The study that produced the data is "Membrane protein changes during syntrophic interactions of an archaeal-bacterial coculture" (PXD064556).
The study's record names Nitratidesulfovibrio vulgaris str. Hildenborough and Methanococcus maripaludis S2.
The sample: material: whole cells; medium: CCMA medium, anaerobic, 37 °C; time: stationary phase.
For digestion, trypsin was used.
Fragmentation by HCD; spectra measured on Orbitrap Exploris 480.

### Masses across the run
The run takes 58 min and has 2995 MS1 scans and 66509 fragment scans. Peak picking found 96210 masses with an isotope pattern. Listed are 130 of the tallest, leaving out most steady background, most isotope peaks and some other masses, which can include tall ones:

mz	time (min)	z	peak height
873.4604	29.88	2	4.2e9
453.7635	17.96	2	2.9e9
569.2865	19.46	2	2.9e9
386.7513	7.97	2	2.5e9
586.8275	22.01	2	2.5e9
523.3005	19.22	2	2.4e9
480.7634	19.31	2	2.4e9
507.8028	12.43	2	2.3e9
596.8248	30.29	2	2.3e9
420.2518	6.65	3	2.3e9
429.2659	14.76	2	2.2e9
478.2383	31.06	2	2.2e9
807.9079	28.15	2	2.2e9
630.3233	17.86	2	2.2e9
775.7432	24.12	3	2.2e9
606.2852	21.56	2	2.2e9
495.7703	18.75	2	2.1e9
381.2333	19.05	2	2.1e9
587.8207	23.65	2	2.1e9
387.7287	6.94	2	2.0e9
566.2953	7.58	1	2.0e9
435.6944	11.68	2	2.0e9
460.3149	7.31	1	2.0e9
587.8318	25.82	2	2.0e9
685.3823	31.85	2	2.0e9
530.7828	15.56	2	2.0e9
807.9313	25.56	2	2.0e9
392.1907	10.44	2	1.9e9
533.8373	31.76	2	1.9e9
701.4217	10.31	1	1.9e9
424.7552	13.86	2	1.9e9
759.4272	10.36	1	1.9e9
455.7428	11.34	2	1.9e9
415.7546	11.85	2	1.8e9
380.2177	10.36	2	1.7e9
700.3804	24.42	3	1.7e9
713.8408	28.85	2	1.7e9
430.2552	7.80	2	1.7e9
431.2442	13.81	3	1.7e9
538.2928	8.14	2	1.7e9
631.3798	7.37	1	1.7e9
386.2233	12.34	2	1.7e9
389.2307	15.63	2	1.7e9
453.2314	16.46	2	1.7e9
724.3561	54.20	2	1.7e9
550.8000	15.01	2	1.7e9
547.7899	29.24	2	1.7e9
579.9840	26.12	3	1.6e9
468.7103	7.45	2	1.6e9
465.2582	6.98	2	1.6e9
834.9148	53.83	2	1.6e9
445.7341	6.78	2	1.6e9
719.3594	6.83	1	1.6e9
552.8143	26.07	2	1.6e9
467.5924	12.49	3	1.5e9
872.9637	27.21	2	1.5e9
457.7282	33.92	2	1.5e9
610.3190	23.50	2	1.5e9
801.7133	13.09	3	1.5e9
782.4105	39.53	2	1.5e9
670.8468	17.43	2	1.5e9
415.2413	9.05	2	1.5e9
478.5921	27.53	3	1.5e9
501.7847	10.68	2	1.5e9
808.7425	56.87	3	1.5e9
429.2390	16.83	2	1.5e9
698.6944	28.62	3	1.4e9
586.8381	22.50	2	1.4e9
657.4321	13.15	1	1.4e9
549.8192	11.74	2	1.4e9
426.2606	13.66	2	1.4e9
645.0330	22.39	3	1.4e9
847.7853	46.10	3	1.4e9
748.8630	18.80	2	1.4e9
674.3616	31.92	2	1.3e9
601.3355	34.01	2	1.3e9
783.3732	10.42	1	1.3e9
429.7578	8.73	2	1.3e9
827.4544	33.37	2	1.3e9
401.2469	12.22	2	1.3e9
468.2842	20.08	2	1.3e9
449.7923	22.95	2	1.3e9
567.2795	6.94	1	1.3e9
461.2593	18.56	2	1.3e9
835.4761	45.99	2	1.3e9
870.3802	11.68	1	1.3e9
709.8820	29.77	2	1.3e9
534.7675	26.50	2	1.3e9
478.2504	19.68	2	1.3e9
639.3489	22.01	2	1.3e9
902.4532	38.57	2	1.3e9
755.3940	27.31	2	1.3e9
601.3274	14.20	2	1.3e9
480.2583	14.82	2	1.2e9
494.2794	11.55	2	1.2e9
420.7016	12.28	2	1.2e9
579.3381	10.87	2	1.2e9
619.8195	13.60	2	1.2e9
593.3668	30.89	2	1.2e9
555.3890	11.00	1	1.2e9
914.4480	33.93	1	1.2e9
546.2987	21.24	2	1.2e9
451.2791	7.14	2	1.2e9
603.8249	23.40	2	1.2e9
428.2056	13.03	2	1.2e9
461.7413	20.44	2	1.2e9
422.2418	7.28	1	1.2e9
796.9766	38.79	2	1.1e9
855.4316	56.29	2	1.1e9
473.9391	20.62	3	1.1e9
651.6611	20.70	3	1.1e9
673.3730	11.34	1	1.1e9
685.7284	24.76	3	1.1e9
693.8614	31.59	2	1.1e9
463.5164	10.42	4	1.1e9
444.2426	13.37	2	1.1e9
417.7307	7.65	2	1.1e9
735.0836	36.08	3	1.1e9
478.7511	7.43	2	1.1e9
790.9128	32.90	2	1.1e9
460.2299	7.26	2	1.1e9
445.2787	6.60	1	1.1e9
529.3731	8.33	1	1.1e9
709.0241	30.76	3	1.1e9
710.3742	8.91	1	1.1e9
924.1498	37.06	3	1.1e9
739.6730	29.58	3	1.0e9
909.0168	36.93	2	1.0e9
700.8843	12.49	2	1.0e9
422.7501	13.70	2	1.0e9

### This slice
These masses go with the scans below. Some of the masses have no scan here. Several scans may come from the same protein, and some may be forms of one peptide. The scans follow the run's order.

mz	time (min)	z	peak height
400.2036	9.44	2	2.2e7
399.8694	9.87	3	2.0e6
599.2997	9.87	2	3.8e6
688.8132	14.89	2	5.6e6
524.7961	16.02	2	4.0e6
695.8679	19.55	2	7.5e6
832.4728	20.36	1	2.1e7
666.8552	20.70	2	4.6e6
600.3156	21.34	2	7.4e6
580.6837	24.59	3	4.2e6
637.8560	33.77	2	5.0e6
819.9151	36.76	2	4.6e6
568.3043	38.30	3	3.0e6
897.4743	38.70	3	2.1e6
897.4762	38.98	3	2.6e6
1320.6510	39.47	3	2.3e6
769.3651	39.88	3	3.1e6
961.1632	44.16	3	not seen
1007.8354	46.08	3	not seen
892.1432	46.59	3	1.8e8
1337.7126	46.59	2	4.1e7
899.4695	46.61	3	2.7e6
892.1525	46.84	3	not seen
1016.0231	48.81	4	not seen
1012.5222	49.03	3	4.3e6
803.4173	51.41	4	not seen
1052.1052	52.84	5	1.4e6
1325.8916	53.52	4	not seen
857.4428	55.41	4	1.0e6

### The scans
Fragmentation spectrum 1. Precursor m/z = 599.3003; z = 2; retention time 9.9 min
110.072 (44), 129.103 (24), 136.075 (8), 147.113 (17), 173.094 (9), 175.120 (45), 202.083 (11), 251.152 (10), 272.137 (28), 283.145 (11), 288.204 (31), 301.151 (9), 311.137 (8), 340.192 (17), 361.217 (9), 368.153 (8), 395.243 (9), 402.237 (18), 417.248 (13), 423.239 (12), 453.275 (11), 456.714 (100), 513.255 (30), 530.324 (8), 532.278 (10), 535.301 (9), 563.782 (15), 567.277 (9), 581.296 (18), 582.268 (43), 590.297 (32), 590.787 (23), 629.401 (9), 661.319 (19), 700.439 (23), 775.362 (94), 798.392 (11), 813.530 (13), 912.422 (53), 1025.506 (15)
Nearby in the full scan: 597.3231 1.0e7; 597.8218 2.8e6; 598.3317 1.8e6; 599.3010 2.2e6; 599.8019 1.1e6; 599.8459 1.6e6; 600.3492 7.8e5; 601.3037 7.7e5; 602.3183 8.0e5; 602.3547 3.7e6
Peak labels: 110.072: imm. H, 173.094: b2, 175.120: y1, 251.152: LH internal, 288.204: y2, 395.243: a4, 417.248: y3, 423.239: b4, 456.714: y7^2, 513.255: y8^2, 532.278: y4, 563.782: y9^2, 590.297: parent-H2O^2, 590.787: parent-NH3^2, 661.319: y5, 775.362: y6, 912.422: y7, 1025.506: y8
Candidate peptides:
#1 ATLHNEDEIR - 0.99

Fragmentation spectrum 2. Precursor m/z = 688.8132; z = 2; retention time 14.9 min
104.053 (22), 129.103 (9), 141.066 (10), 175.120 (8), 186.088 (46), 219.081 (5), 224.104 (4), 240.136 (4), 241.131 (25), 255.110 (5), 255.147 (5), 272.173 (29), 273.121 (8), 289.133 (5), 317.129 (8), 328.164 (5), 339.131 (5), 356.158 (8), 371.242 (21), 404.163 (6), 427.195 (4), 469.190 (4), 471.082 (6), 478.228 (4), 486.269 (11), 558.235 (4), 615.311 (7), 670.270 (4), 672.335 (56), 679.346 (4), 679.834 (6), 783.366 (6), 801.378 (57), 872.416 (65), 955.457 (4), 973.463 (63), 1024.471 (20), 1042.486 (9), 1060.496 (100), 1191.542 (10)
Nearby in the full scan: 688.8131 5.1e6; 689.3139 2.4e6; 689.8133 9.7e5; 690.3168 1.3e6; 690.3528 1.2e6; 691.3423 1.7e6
Peak labels: 104.053: imm. M, 175.120: y1, 186.088: b3, 219.081: MS internal, 255.147: y2-NH3, 272.173: y2, 289.133: a4, 317.129: b4, 371.242: y3, 404.163: b5, 478.228: y9-H2O^2, 486.269: y4, 558.235: b7-H2O, 615.311: y5, 672.335: y6, 783.366: y7-H2O, 801.378: y7, 872.416: y8, 955.457: y9-H2O, 973.463: y9, 1042.486: y10-H2O, 1060.496: y10, 1191.542: y11
Candidate peptides:
#1 GGAMSTAEGEDVPR - 0.99

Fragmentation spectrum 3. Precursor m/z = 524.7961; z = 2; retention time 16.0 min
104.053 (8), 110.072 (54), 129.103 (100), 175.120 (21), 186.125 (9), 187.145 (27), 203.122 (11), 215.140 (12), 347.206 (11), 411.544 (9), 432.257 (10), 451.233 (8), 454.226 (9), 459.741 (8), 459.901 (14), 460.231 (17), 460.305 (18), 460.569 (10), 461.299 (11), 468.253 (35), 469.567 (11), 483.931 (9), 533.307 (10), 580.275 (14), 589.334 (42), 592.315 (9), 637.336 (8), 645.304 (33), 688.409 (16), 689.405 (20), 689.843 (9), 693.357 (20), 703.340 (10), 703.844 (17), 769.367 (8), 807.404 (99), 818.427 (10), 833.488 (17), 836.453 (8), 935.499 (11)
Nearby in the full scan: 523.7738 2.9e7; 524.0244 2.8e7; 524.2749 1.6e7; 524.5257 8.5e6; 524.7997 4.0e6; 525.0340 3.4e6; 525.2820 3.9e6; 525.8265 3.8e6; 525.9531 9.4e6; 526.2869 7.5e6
Peak labels: 175.120: y1, 451.233: y3, 459.741: y7-NH3^2, 468.253: y7^2, 580.275: y4, 693.357: y5, 807.404: y6, 935.499: y7
Candidate peptides:
#1 IKNLEFER - 0.99

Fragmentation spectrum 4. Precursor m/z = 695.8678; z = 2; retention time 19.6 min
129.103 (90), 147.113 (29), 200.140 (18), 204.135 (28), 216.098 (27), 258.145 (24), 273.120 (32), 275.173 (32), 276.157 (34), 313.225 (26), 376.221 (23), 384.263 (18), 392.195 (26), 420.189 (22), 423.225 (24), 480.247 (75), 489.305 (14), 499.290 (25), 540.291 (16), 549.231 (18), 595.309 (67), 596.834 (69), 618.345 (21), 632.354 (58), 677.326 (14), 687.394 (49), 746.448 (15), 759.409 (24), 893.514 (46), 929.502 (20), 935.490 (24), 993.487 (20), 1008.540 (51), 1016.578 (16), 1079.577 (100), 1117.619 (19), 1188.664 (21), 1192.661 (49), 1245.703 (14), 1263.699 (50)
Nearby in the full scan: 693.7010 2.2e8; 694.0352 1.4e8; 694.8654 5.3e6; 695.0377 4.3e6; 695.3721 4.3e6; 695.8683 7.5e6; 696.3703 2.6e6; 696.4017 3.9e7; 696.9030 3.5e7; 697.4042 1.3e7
Peak labels: 129.103: y1-H2O, 147.113: y1, 258.145: y2-H2O, 276.157: y2, 935.490: y8
Candidate peptides:
#1 AAAELMKETGIEK - 0.90
Likely co-fragmented peptide: KAIADFKELTAGK/2 at m/z 696.40, with 200.140: b2, 204.135: y2, 275.173: y3, 313.225: b3, 376.221: y4, 384.263: b4, 489.305: y5, 499.290: b5, 618.345: y6, 893.514: y8, 1008.540: y9, 1016.578: b9, 1079.577: y10, 1117.619: b10, 1188.664: b11, 1192.661: y11, 1263.699: y12

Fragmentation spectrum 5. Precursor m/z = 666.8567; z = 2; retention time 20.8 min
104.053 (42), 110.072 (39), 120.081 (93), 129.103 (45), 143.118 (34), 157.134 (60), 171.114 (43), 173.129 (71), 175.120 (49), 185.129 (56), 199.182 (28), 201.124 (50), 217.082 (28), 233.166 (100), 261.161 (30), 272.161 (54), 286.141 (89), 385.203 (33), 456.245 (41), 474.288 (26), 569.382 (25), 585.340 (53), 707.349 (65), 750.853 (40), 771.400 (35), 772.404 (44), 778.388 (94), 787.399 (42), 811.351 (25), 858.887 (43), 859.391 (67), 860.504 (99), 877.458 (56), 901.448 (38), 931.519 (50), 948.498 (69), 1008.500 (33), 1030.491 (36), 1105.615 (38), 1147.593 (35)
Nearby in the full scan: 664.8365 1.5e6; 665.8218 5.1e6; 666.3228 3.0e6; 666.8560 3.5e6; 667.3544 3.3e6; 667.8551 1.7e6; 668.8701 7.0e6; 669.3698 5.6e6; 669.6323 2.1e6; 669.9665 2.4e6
Peak labels: 120.081: imm. F, 129.103: y1-H2O, 143.118: a2, 171.114: b2, 286.141: b3, 456.245: b5, 707.349: y7, 778.388: y8, 877.458: y9, 948.498: y10
Candidate peptides:
#1 AVDVAVAGGQFNGK - 0.90

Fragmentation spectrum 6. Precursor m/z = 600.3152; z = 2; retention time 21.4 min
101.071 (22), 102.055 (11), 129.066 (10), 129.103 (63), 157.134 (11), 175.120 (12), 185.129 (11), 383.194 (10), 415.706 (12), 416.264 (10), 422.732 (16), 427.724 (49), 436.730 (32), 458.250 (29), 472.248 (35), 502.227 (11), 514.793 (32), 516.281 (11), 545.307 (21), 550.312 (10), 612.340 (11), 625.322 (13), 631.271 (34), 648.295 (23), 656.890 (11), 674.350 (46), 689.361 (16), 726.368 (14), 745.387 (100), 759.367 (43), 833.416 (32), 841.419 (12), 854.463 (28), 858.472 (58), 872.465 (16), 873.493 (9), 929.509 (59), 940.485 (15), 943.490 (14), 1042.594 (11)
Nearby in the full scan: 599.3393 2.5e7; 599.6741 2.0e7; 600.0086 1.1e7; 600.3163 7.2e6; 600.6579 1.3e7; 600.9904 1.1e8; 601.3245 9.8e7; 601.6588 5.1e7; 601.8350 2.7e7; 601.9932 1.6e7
Peak labels: 129.103: y1-H2O, 436.730: b8-H2O^2, 759.367: b7-H2O, 841.419: y7, 940.485: y8
Candidate peptides:
#1 MKVTAMDIYK - 0.60
Likely co-fragmented peptide: KTPGVEIEISGGGSGNGIK/3 at m/z 600.66, with 612.340: b6, 689.361: y8, 833.416: y10, 854.463: b8

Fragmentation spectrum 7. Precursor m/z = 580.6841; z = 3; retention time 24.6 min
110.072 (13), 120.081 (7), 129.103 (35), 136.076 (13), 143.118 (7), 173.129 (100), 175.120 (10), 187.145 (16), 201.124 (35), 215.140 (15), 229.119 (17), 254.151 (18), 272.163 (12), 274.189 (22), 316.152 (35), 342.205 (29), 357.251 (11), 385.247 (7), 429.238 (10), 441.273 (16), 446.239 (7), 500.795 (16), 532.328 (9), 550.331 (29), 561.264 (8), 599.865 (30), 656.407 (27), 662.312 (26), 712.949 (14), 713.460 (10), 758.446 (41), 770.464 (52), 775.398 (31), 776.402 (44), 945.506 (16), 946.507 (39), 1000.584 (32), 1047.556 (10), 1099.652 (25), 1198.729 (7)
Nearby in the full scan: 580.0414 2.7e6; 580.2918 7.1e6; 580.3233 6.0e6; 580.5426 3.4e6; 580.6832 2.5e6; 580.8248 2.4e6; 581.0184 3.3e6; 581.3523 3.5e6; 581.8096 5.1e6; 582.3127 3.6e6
Peak labels: 129.103: y1-H2O, 173.129: a2, 201.124: b2, 229.119: LD internal, 316.152: b3, 342.205: LDL internal, 429.238: b4, 441.273: DLLV internal, 500.795: y10^2, 550.331: y11^2, 599.865: y12^2, 656.407: y13^2, 712.949: y14^2, 758.446: y7, 770.464: y15^2, 1000.584: y10, 1099.652: y11, 1198.729: y12
Candidate peptides:
#1 SLDLLVVGGKPGSKLEK - 0.90
Likely co-fragmented peptide: LTGILTDGDVR/2 at m/z 580.32, with 175.120: y1, 215.140: b2, 272.163: b3, 274.189: y2, 385.247: b4, 446.239: y4, 561.264: y5, 662.312: y6, 775.398: y7, 945.506: y9

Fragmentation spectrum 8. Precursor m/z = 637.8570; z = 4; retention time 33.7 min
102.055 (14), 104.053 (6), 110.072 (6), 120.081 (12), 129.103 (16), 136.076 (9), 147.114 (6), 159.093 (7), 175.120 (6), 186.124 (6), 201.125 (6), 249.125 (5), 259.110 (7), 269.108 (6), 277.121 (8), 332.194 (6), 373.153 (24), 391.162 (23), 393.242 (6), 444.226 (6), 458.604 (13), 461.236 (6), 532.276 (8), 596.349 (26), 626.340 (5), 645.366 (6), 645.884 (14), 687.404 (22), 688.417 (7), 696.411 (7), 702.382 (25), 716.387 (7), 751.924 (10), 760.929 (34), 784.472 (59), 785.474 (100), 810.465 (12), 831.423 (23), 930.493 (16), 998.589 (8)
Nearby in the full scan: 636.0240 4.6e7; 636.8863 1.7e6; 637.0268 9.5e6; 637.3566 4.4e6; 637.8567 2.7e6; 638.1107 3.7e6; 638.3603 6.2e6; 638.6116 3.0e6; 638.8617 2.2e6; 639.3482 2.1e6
Peak labels: none
Candidate peptides: no confident match

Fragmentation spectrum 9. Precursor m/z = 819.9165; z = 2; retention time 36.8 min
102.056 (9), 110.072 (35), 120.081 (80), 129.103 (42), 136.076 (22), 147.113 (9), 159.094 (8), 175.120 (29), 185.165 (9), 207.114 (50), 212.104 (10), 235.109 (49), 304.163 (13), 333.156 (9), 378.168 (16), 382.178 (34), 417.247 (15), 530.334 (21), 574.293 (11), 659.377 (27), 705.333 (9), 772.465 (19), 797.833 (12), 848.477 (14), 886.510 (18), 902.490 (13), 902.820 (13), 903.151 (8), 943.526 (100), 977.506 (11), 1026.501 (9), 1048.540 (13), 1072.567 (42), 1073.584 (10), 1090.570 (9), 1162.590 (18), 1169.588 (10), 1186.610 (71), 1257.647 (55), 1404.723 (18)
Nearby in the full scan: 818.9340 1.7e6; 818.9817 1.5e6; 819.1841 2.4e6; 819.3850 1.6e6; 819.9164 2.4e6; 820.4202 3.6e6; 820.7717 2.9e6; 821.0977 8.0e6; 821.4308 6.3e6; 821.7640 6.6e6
Peak labels: 102.056: imm. E, 120.081: imm. F, 175.120: y1, 207.114: a2, 235.109: b2, 304.163: y2, 333.156: FAN internal, 382.178: b3, 417.247: y3, 530.334: y4, 659.377: y5, 772.465: y6, 886.510: y7, 943.526: y8, 1072.567: y9, 1169.588: y10-NH3, 1186.610: y10, 1257.647: y11, 1404.723: y12
Candidate peptides:
#1 SFFANEGNLELLER - 0.99

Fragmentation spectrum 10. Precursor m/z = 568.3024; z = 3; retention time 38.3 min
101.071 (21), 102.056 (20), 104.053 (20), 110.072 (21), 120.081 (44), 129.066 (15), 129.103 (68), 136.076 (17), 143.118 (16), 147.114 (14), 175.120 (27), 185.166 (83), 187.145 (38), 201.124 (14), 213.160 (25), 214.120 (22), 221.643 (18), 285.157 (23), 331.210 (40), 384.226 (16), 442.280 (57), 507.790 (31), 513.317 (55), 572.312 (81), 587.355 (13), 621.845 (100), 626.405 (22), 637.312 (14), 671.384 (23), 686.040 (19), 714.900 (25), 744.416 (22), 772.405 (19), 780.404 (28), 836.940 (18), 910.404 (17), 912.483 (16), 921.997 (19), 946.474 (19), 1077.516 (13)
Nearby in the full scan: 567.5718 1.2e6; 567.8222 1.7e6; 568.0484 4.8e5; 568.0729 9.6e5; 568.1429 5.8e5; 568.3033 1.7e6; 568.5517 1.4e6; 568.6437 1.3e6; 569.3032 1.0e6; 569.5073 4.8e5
Peak labels: 101.071: a2, 102.056: imm. E, 104.053: imm. M, 120.081: imm. F, 129.066: b2, 175.120: y1, 221.643: y4^2, 442.280: y4, 513.317: y5, 626.405: y6, 946.474: b9, 1077.516: b10
Candidate peptides:
#1 GADFEKLANMLAPAVR - 0.90

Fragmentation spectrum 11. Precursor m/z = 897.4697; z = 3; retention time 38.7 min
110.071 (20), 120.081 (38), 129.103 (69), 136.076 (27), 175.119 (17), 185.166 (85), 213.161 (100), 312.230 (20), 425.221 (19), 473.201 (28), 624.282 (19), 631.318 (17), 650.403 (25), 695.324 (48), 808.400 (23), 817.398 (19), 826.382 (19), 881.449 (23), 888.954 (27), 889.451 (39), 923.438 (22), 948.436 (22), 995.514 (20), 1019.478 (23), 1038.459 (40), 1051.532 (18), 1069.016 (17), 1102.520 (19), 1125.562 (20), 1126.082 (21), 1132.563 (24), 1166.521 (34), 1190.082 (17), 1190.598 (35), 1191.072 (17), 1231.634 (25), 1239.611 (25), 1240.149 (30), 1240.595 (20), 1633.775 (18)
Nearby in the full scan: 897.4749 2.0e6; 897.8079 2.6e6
Peak labels: 120.081: imm. F, 129.103: y1-H2O, 185.166: a2, 213.161: b2, 312.230: b3, 624.282: y6, 631.318: y7-CH4SO, 695.324: y7, 808.400: y8, 817.398: y16^2, 881.449: y17^2, 923.438: y9, 1038.459: y10, 1102.520: y11-CH4SO, 1125.562: y21^2, 1126.082: b21-H2O^2, 1166.521: y11, 1190.082: y22^2, 1239.611: y23^2, 1633.775: y16
Candidate peptides:
#1 VLVENFNIKPIGTVQDDIAAMM[Oxidation]AGK - 0.45
#2 VLVENFNIKPIGTVQDDIAAM[Oxidation]MAGK - 0.40
The fragments leave the site open.

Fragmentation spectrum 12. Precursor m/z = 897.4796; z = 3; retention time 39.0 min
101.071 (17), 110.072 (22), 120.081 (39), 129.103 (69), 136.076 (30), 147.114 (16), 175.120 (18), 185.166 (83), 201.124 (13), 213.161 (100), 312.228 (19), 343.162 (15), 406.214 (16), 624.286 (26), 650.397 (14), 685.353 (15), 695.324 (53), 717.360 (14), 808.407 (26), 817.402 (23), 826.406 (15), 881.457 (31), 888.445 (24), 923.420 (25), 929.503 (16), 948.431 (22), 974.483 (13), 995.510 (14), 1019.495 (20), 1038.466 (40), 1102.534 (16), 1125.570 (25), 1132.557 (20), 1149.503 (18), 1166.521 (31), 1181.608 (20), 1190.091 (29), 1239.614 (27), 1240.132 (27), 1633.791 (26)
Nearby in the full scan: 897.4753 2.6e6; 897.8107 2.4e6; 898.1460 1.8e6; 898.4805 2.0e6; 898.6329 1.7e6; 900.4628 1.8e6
Peak labels: 101.071: imm. Q, 120.081: imm. F, 129.103: y1-H2O, 147.114: y1, 185.166: a2, 201.124: TV internal, 213.161: b2, 312.228: b3, 343.162: VEN internal, 406.214: y4, 624.286: y6, 685.353: b6-NH3, 695.324: y7, 808.407: y8, 817.402: y16^2, 881.457: y17^2, 929.503: b8, 1038.466: y10, 1125.570: y21^2, 1149.503: y11-NH3, 1166.521: y11, 1190.091: y22^2, 1239.614: y23^2, 1633.791: y16
Candidate peptides:
#1 VLVENFNIKPIGTVQDDIAAM[Oxidation]MAGK - 0.80
#2 VLVENFNIKPIGTVQDDIAAMM[Oxidation]AGK - 0.05
The fragments leave the site open.

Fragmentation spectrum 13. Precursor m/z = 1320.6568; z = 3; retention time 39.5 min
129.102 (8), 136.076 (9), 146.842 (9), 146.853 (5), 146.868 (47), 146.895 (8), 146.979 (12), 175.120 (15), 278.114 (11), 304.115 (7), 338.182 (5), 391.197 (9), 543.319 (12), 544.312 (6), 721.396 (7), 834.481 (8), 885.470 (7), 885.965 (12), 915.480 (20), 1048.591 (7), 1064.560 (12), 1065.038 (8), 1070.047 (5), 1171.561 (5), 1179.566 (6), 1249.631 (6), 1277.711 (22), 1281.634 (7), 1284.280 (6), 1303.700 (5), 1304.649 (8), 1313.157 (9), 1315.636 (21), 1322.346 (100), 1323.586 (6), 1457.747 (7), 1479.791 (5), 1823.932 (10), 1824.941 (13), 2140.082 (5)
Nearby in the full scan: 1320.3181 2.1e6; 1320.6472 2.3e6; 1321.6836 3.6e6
Peak labels: none
Candidate peptides: unassigned

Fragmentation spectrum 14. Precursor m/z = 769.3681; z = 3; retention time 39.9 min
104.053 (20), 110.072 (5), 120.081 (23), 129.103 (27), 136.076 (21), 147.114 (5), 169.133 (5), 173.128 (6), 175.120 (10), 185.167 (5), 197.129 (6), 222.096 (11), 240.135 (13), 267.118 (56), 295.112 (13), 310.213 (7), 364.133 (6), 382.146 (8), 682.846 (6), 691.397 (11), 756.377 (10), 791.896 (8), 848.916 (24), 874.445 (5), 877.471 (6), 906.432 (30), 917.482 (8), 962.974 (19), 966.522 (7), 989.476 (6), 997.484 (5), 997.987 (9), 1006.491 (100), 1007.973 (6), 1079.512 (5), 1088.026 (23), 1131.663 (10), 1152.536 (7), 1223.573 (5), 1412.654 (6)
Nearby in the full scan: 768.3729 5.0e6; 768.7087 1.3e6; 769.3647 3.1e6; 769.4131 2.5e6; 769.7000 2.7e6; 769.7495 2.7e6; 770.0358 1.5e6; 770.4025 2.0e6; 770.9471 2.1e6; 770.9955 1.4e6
Peak labels: 104.053: imm. M, 120.081: imm. F, 136.076: imm. Y, 175.120: y1, 267.118: a2, 295.112: b2, 364.133: b3-H2O, 382.146: b3, 682.846: y11^2, 691.397: y6, 756.377: y12^2, 791.896: y13^2, 848.916: y14^2, 877.471: y7, 906.432: y15^2, 962.974: y16^2, 997.484: y17-H2O^2, 997.987: y17-H2O^2 iso1, 1006.491: y17^2, 1079.512: y18-NH3^2, 1088.026: y18^2
Candidate peptides:
#1 MYSLDNAFSRDEWGAFIQR - 0.99
Likely co-fragmented peptide: EKTLPVILSTAYDSFQHDLK/3 at m/z 769.08, with 147.114: y1, 874.445: y7, 989.476: y8, 1152.536: y9, 1223.573: y10

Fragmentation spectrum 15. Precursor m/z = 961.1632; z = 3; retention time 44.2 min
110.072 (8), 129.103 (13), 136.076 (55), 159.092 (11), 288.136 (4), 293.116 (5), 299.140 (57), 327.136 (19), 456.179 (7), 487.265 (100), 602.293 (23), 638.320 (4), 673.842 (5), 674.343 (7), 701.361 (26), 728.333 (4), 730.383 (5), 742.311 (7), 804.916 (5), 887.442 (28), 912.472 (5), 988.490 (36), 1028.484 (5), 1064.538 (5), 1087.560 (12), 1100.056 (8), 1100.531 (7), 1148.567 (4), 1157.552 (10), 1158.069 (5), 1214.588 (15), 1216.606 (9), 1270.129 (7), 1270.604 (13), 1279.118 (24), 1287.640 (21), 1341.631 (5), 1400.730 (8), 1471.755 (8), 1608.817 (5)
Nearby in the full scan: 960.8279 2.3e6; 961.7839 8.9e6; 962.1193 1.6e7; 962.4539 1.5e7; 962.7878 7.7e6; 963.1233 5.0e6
Peak labels: none
Candidate peptides: unidentified
Several fragments fit a peptide of similar m/z: YYENDADQYLHAIAEVTWVDPSAGR/3 at m/z 961.79, with 327.136: b2, 456.179: b3, 487.265: y5, 602.293: y6, 701.361: y7, 887.442: y8, 988.490: y9, 1087.560: y10, 1287.640: y12, 1471.755: y14, 1608.817: y15

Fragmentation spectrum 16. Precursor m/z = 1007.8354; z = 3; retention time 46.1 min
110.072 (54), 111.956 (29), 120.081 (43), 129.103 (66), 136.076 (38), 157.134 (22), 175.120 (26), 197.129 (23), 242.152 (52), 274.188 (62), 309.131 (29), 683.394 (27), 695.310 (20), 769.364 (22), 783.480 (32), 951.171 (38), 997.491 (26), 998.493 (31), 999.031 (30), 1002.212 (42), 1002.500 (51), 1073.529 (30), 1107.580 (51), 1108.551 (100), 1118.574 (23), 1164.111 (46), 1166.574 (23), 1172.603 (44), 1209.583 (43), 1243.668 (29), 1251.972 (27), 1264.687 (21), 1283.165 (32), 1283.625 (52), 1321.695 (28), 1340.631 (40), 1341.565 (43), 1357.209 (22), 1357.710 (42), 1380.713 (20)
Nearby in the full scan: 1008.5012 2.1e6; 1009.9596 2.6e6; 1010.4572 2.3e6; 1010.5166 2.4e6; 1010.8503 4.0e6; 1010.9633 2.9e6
Peak labels: none
Candidate peptides: no reliable match

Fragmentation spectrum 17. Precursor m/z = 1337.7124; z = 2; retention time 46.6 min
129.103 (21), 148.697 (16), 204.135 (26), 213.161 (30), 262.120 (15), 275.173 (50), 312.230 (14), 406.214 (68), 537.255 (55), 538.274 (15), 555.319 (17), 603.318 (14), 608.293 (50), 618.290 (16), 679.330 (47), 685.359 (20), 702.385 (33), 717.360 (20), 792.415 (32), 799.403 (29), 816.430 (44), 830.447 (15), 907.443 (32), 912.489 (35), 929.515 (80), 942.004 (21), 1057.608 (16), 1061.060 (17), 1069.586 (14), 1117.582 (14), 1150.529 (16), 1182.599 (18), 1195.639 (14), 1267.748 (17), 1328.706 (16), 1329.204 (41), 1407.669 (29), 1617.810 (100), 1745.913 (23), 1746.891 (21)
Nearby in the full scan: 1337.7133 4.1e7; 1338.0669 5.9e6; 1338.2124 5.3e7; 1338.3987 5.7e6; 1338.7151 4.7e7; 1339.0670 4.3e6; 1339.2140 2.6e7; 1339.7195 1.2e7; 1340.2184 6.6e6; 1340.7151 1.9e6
Peak labels: 129.103: y1-H2O, 204.135: y2, 213.161: b2, 262.120: NF internal, 275.173: y3, 312.230: b3, 406.214: y4, 537.255: y5, 555.319: b5, 608.293: y6, 679.330: y7, 685.359: b6-NH3, 702.385: b6, 792.415: y8, 799.403: b7-NH3, 816.430: b7, 907.443: y9, 912.489: b8-NH3, 929.515: b8, 942.004: b17^2, 1057.608: b9, 1069.586: b20^2, 1117.582: y21^2, 1150.529: y11, 1267.748: b11, 1328.706: parent-H2O^2, 1329.204: parent-NH3^2, 1407.669: y14, 1617.810: y16, 1745.913: y17
Candidate peptides:
#1 VLVENFNIKPIGTVQDDIAAMMAGK - 0.99

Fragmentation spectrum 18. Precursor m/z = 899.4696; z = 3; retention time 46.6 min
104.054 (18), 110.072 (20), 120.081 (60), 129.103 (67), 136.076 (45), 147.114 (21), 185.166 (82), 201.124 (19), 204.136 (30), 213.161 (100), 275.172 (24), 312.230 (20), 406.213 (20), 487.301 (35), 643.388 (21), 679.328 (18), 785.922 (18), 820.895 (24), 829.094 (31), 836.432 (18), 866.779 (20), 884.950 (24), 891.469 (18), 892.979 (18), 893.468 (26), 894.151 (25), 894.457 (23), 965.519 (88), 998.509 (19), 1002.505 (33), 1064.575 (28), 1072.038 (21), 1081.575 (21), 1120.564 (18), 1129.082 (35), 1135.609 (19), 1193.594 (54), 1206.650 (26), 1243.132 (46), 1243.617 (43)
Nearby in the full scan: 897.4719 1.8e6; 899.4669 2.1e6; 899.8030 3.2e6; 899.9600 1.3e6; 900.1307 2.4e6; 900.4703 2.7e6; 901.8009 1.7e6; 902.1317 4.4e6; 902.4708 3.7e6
Peak labels: 104.054: imm. M, 120.081: imm. F, 129.103: y1-H2O, 147.114: y1, 185.166: a2, 204.136: y2, 213.161: b2, 275.172: y3, 312.230: b3, 406.213: y4, 679.328: y7, 893.468: parent-H2O^3
Candidate peptides:
#1 VLVENFNIKPIGTVQDDIAAMMAGK with a sodium ion in place of a proton (+21.982 Da) (unlocalised) - 0.40

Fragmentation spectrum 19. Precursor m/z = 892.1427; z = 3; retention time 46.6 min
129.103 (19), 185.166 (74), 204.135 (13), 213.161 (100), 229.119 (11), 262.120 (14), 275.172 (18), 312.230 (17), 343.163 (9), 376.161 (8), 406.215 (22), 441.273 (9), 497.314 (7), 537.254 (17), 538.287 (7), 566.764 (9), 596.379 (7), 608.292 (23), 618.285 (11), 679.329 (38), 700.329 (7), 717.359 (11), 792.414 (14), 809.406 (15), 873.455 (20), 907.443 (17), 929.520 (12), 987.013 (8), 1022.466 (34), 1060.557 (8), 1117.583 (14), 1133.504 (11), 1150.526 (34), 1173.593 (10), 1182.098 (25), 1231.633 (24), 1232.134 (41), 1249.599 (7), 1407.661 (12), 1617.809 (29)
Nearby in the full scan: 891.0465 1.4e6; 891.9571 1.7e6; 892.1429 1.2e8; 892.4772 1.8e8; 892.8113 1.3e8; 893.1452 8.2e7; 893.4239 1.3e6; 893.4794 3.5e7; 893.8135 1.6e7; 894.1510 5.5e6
Same neutral mass as scan 17, in a different charge state and at about the same time. Shared peaks include that scan's y6, y7, y8, y9, y11, y14, y16 and y21^2.
Peak labels: 129.103: y1-H2O, 185.166: a2, 204.135: y2, 213.161: b2, 229.119: VE internal, 262.120: NF internal, 275.172: y3, 312.230: b3, 343.163: VEN internal, 376.161: NFN internal, 406.215: y4, 441.273: b4, 537.254: y5, 538.287: b5-NH3, 566.764: y11-H2O^2, 608.292: y6, 679.329: y7, 792.414: y8, 809.406: y16^2, 873.455: y17^2, 907.443: y9, 929.520: b8, 987.013: y19^2, 1022.466: y10, 1060.557: y20^2, 1117.583: y21^2, 1133.504: y11-NH3, 1150.526: y11, 1173.593: y22-NH3^2, 1182.098: y22^2, 1231.633: y23^2, 1232.134: y23^2 iso1, 1249.599: y12, 1407.661: y14, 1617.809: y16
Candidate peptides:
#1 VLVENFNIKPIGTVQDDIAAMMAGK - 0.99

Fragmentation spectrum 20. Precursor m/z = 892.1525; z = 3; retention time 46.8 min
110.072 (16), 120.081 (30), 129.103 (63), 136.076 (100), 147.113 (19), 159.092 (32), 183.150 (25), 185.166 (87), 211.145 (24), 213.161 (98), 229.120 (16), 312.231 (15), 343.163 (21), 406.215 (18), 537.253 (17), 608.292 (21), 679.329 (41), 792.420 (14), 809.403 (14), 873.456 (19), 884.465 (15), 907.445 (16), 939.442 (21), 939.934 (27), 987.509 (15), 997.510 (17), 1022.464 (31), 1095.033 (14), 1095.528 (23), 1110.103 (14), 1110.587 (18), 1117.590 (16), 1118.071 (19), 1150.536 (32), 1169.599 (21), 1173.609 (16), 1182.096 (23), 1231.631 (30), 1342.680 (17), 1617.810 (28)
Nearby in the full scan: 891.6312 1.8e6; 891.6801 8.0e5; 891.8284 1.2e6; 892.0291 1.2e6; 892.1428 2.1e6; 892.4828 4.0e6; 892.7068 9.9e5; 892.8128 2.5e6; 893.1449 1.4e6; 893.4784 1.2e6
The same neutral mass as scan 17, at another charge and at about the same time. The peaks in common include scan 17's y5, y6, y7, y8, y9, y11, y16 and y21^2.
Peak labels: 120.081: imm. F, 129.103: y1-H2O, 147.113: y1, 183.150: PI-CO internal, 185.166: a2, 211.145: PI internal, 213.161: b2, 229.120: VE internal, 312.231: b3, 343.163: VEN internal, 406.215: y4, 537.253: y5, 608.292: y6, 679.329: y7, 792.420: y8, 809.403: y16^2, 873.456: y17^2, 907.445: y9, 1022.464: y10, 1117.590: y21^2, 1150.536: y11, 1182.096: y22^2, 1231.631: y23^2, 1617.810: y16
Candidate peptides:
#1 VLVENFNIKPIGTVQDDIAAMMAGK - 0.90

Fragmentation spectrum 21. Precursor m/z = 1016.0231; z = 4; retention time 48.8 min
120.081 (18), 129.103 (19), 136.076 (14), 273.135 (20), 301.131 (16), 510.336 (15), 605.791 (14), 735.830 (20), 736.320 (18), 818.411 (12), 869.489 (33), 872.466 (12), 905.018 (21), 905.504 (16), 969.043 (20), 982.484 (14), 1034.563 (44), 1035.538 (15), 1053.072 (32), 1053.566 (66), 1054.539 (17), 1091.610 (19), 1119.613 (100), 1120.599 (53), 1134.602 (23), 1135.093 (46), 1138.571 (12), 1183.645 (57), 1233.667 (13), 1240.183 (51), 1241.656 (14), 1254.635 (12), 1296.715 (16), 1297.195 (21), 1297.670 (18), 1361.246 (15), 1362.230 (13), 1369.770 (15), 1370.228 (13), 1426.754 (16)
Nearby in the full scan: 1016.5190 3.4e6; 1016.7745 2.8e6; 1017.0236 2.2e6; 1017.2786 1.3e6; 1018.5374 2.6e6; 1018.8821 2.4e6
Peak labels: none
Candidate peptides: no peptide assigned

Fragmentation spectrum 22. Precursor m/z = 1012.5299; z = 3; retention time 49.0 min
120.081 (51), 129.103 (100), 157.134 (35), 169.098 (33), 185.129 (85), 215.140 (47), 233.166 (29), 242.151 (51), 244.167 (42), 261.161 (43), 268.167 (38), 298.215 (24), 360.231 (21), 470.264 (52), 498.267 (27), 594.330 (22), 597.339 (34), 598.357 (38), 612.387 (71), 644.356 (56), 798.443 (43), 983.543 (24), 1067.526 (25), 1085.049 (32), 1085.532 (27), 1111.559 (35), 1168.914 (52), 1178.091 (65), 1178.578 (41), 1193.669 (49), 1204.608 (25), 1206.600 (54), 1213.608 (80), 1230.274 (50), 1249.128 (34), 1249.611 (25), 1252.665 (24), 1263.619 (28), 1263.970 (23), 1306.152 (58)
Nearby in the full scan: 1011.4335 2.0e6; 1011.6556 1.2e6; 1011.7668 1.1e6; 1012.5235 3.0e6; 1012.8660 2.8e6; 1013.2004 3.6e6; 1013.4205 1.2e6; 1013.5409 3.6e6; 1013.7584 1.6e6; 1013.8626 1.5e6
Peak labels: none
Candidate peptides: no reliable match

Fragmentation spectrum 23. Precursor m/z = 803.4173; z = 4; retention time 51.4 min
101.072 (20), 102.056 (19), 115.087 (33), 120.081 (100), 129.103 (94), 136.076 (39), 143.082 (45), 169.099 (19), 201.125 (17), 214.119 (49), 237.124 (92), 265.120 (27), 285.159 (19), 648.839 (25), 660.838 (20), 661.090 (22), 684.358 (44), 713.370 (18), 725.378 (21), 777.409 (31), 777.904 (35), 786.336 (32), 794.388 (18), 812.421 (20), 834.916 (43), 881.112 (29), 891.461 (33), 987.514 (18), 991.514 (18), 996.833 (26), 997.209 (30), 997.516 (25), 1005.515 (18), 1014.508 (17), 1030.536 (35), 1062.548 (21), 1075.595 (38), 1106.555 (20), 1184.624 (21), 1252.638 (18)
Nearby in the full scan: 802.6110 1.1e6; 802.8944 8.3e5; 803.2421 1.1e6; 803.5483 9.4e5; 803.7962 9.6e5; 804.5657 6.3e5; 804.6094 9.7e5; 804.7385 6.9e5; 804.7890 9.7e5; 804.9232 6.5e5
Peak labels: none
Candidate peptides: unknown

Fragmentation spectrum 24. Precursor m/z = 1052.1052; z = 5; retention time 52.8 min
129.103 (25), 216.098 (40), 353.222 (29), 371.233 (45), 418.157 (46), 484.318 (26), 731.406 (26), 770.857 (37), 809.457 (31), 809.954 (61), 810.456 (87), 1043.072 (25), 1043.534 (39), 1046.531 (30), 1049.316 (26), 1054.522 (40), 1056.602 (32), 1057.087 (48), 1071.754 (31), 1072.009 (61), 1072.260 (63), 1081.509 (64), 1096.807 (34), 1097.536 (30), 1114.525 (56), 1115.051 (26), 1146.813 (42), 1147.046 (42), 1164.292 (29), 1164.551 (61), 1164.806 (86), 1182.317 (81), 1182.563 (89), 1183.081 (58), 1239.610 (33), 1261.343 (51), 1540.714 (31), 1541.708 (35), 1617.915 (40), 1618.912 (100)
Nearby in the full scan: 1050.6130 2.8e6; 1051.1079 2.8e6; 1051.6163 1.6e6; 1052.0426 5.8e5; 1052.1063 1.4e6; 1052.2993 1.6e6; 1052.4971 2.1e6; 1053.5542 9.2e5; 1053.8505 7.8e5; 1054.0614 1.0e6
Peak labels: none
Candidate peptides: unknown

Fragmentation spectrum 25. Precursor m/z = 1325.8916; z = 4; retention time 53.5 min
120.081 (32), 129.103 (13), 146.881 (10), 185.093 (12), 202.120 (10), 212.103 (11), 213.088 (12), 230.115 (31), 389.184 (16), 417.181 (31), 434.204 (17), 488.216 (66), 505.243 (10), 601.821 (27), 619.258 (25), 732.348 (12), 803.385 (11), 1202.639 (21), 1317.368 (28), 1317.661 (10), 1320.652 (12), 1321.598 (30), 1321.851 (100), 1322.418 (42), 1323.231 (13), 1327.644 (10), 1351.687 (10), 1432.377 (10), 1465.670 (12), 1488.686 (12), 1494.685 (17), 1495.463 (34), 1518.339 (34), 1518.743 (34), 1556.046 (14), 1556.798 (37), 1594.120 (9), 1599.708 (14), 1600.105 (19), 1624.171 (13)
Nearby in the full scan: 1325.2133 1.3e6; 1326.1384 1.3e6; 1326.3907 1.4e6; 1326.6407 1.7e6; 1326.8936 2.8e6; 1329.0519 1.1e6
Peak labels: none
Candidate peptides: no peptide assigned

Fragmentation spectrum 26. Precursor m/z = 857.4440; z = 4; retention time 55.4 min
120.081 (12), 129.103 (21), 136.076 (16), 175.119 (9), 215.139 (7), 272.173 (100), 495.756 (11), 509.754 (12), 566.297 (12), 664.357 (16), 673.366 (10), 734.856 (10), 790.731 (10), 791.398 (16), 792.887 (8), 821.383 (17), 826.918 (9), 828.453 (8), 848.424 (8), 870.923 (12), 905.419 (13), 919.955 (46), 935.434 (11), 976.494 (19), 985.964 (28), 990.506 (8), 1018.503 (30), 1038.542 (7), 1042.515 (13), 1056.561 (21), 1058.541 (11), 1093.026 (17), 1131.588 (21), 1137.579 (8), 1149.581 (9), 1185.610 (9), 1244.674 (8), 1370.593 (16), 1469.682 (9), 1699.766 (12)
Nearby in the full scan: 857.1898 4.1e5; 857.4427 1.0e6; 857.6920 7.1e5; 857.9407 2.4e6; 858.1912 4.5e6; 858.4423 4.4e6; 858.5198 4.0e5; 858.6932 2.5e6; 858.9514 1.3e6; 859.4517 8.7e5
Peak labels: 120.081: imm. F, 136.076: imm. Y, 175.119: y1, 734.856: y12^2, 790.731: y21^3, 791.398: y13^2, 826.918: y14^2, 828.453: b8, 919.955: y16^2, 976.494: y17^2, 1038.542: b10-H2O, 1056.561: b10
Candidate peptides:
#1 ESGVKDIVLDPGTYIGEAIGDTMDNFIMIRR via the M+1 peak - 0.90

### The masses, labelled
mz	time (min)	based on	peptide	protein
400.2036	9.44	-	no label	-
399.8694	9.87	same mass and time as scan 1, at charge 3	ATLHNEDEIR	ligA (or a close relative)
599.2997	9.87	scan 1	ATLHNEDEIR	ligA (or a close relative)
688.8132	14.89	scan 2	GGAMSTAEGEDVPR	ligA
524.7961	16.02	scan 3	IKNLEFER	cdh
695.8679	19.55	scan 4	AAAELMKETGIEK	cdh
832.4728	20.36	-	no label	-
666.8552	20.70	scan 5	AVDVAVAGGQFNGK	cdh
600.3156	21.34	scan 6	MKVTAMDIYK (uncertain)	cdh, if the peptide is right
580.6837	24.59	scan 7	SLDLLVVGGKPGSKLEK	ligA (or a close relative)
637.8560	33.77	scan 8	no label	-
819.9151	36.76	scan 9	SFFANEGNLELLER	ligA
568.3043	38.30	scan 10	GADFEKLANMLAPAVR	cdh
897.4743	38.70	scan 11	VLVENFNIKPIGTVQDDIAAMM[Oxidation]AGK (site uncertain)	hcp
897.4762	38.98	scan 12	VLVENFNIKPIGTVQDDIAAM[Oxidation]MAGK (site uncertain)	hcp
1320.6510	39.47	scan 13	no label	-
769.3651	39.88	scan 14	MYSLDNAFSRDEWGAFIQR	ligA (or a close relative)
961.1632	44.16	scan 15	no label	-
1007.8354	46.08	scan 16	no label	-
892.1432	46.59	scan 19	VLVENFNIKPIGTVQDDIAAMMAGK	hcp
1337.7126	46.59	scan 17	VLVENFNIKPIGTVQDDIAAMMAGK	hcp
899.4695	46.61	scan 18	VLVENFNIKPIGTVQDDIAAMMAGK with a sodium ion in place of a proton (+21.982 Da) (unlocalised) (only a guess)	hcp, if the peptide is right
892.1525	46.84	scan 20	VLVENFNIKPIGTVQDDIAAMMAGK	hcp
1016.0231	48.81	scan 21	no label	-
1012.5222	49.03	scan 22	no label	-
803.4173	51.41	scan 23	no label	-
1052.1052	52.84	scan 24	no label	-
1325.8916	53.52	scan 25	no label	-
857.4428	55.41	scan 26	ESGVKDIVLDPGTYIGEAIGDTMDNFIMIRR via the M+1 peak	cdh

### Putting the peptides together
- Scans 1, 2, 7, 9 and 14: 5 peptides of DNA ligase (ligA, Q72BM7, Nitratidesulfovibrio vulgaris). These scans cover residues 114-132, 393-402, 599-612, 676-692 and 777-790 of its 799 residues. 3 of the peptides could also come from a close relative.
- Scans 3, 4, 5, 10 and 26: 5 peptides of Acetyl-CoA decarbonylase/synthase complex subunit gamma (cdh, Q6LYL1, Methanococcus maripaludis). These scans cover residues 47-62, 114-121, 223-253 and 385-411 of its 457 residues. Scan 6 may belong here too.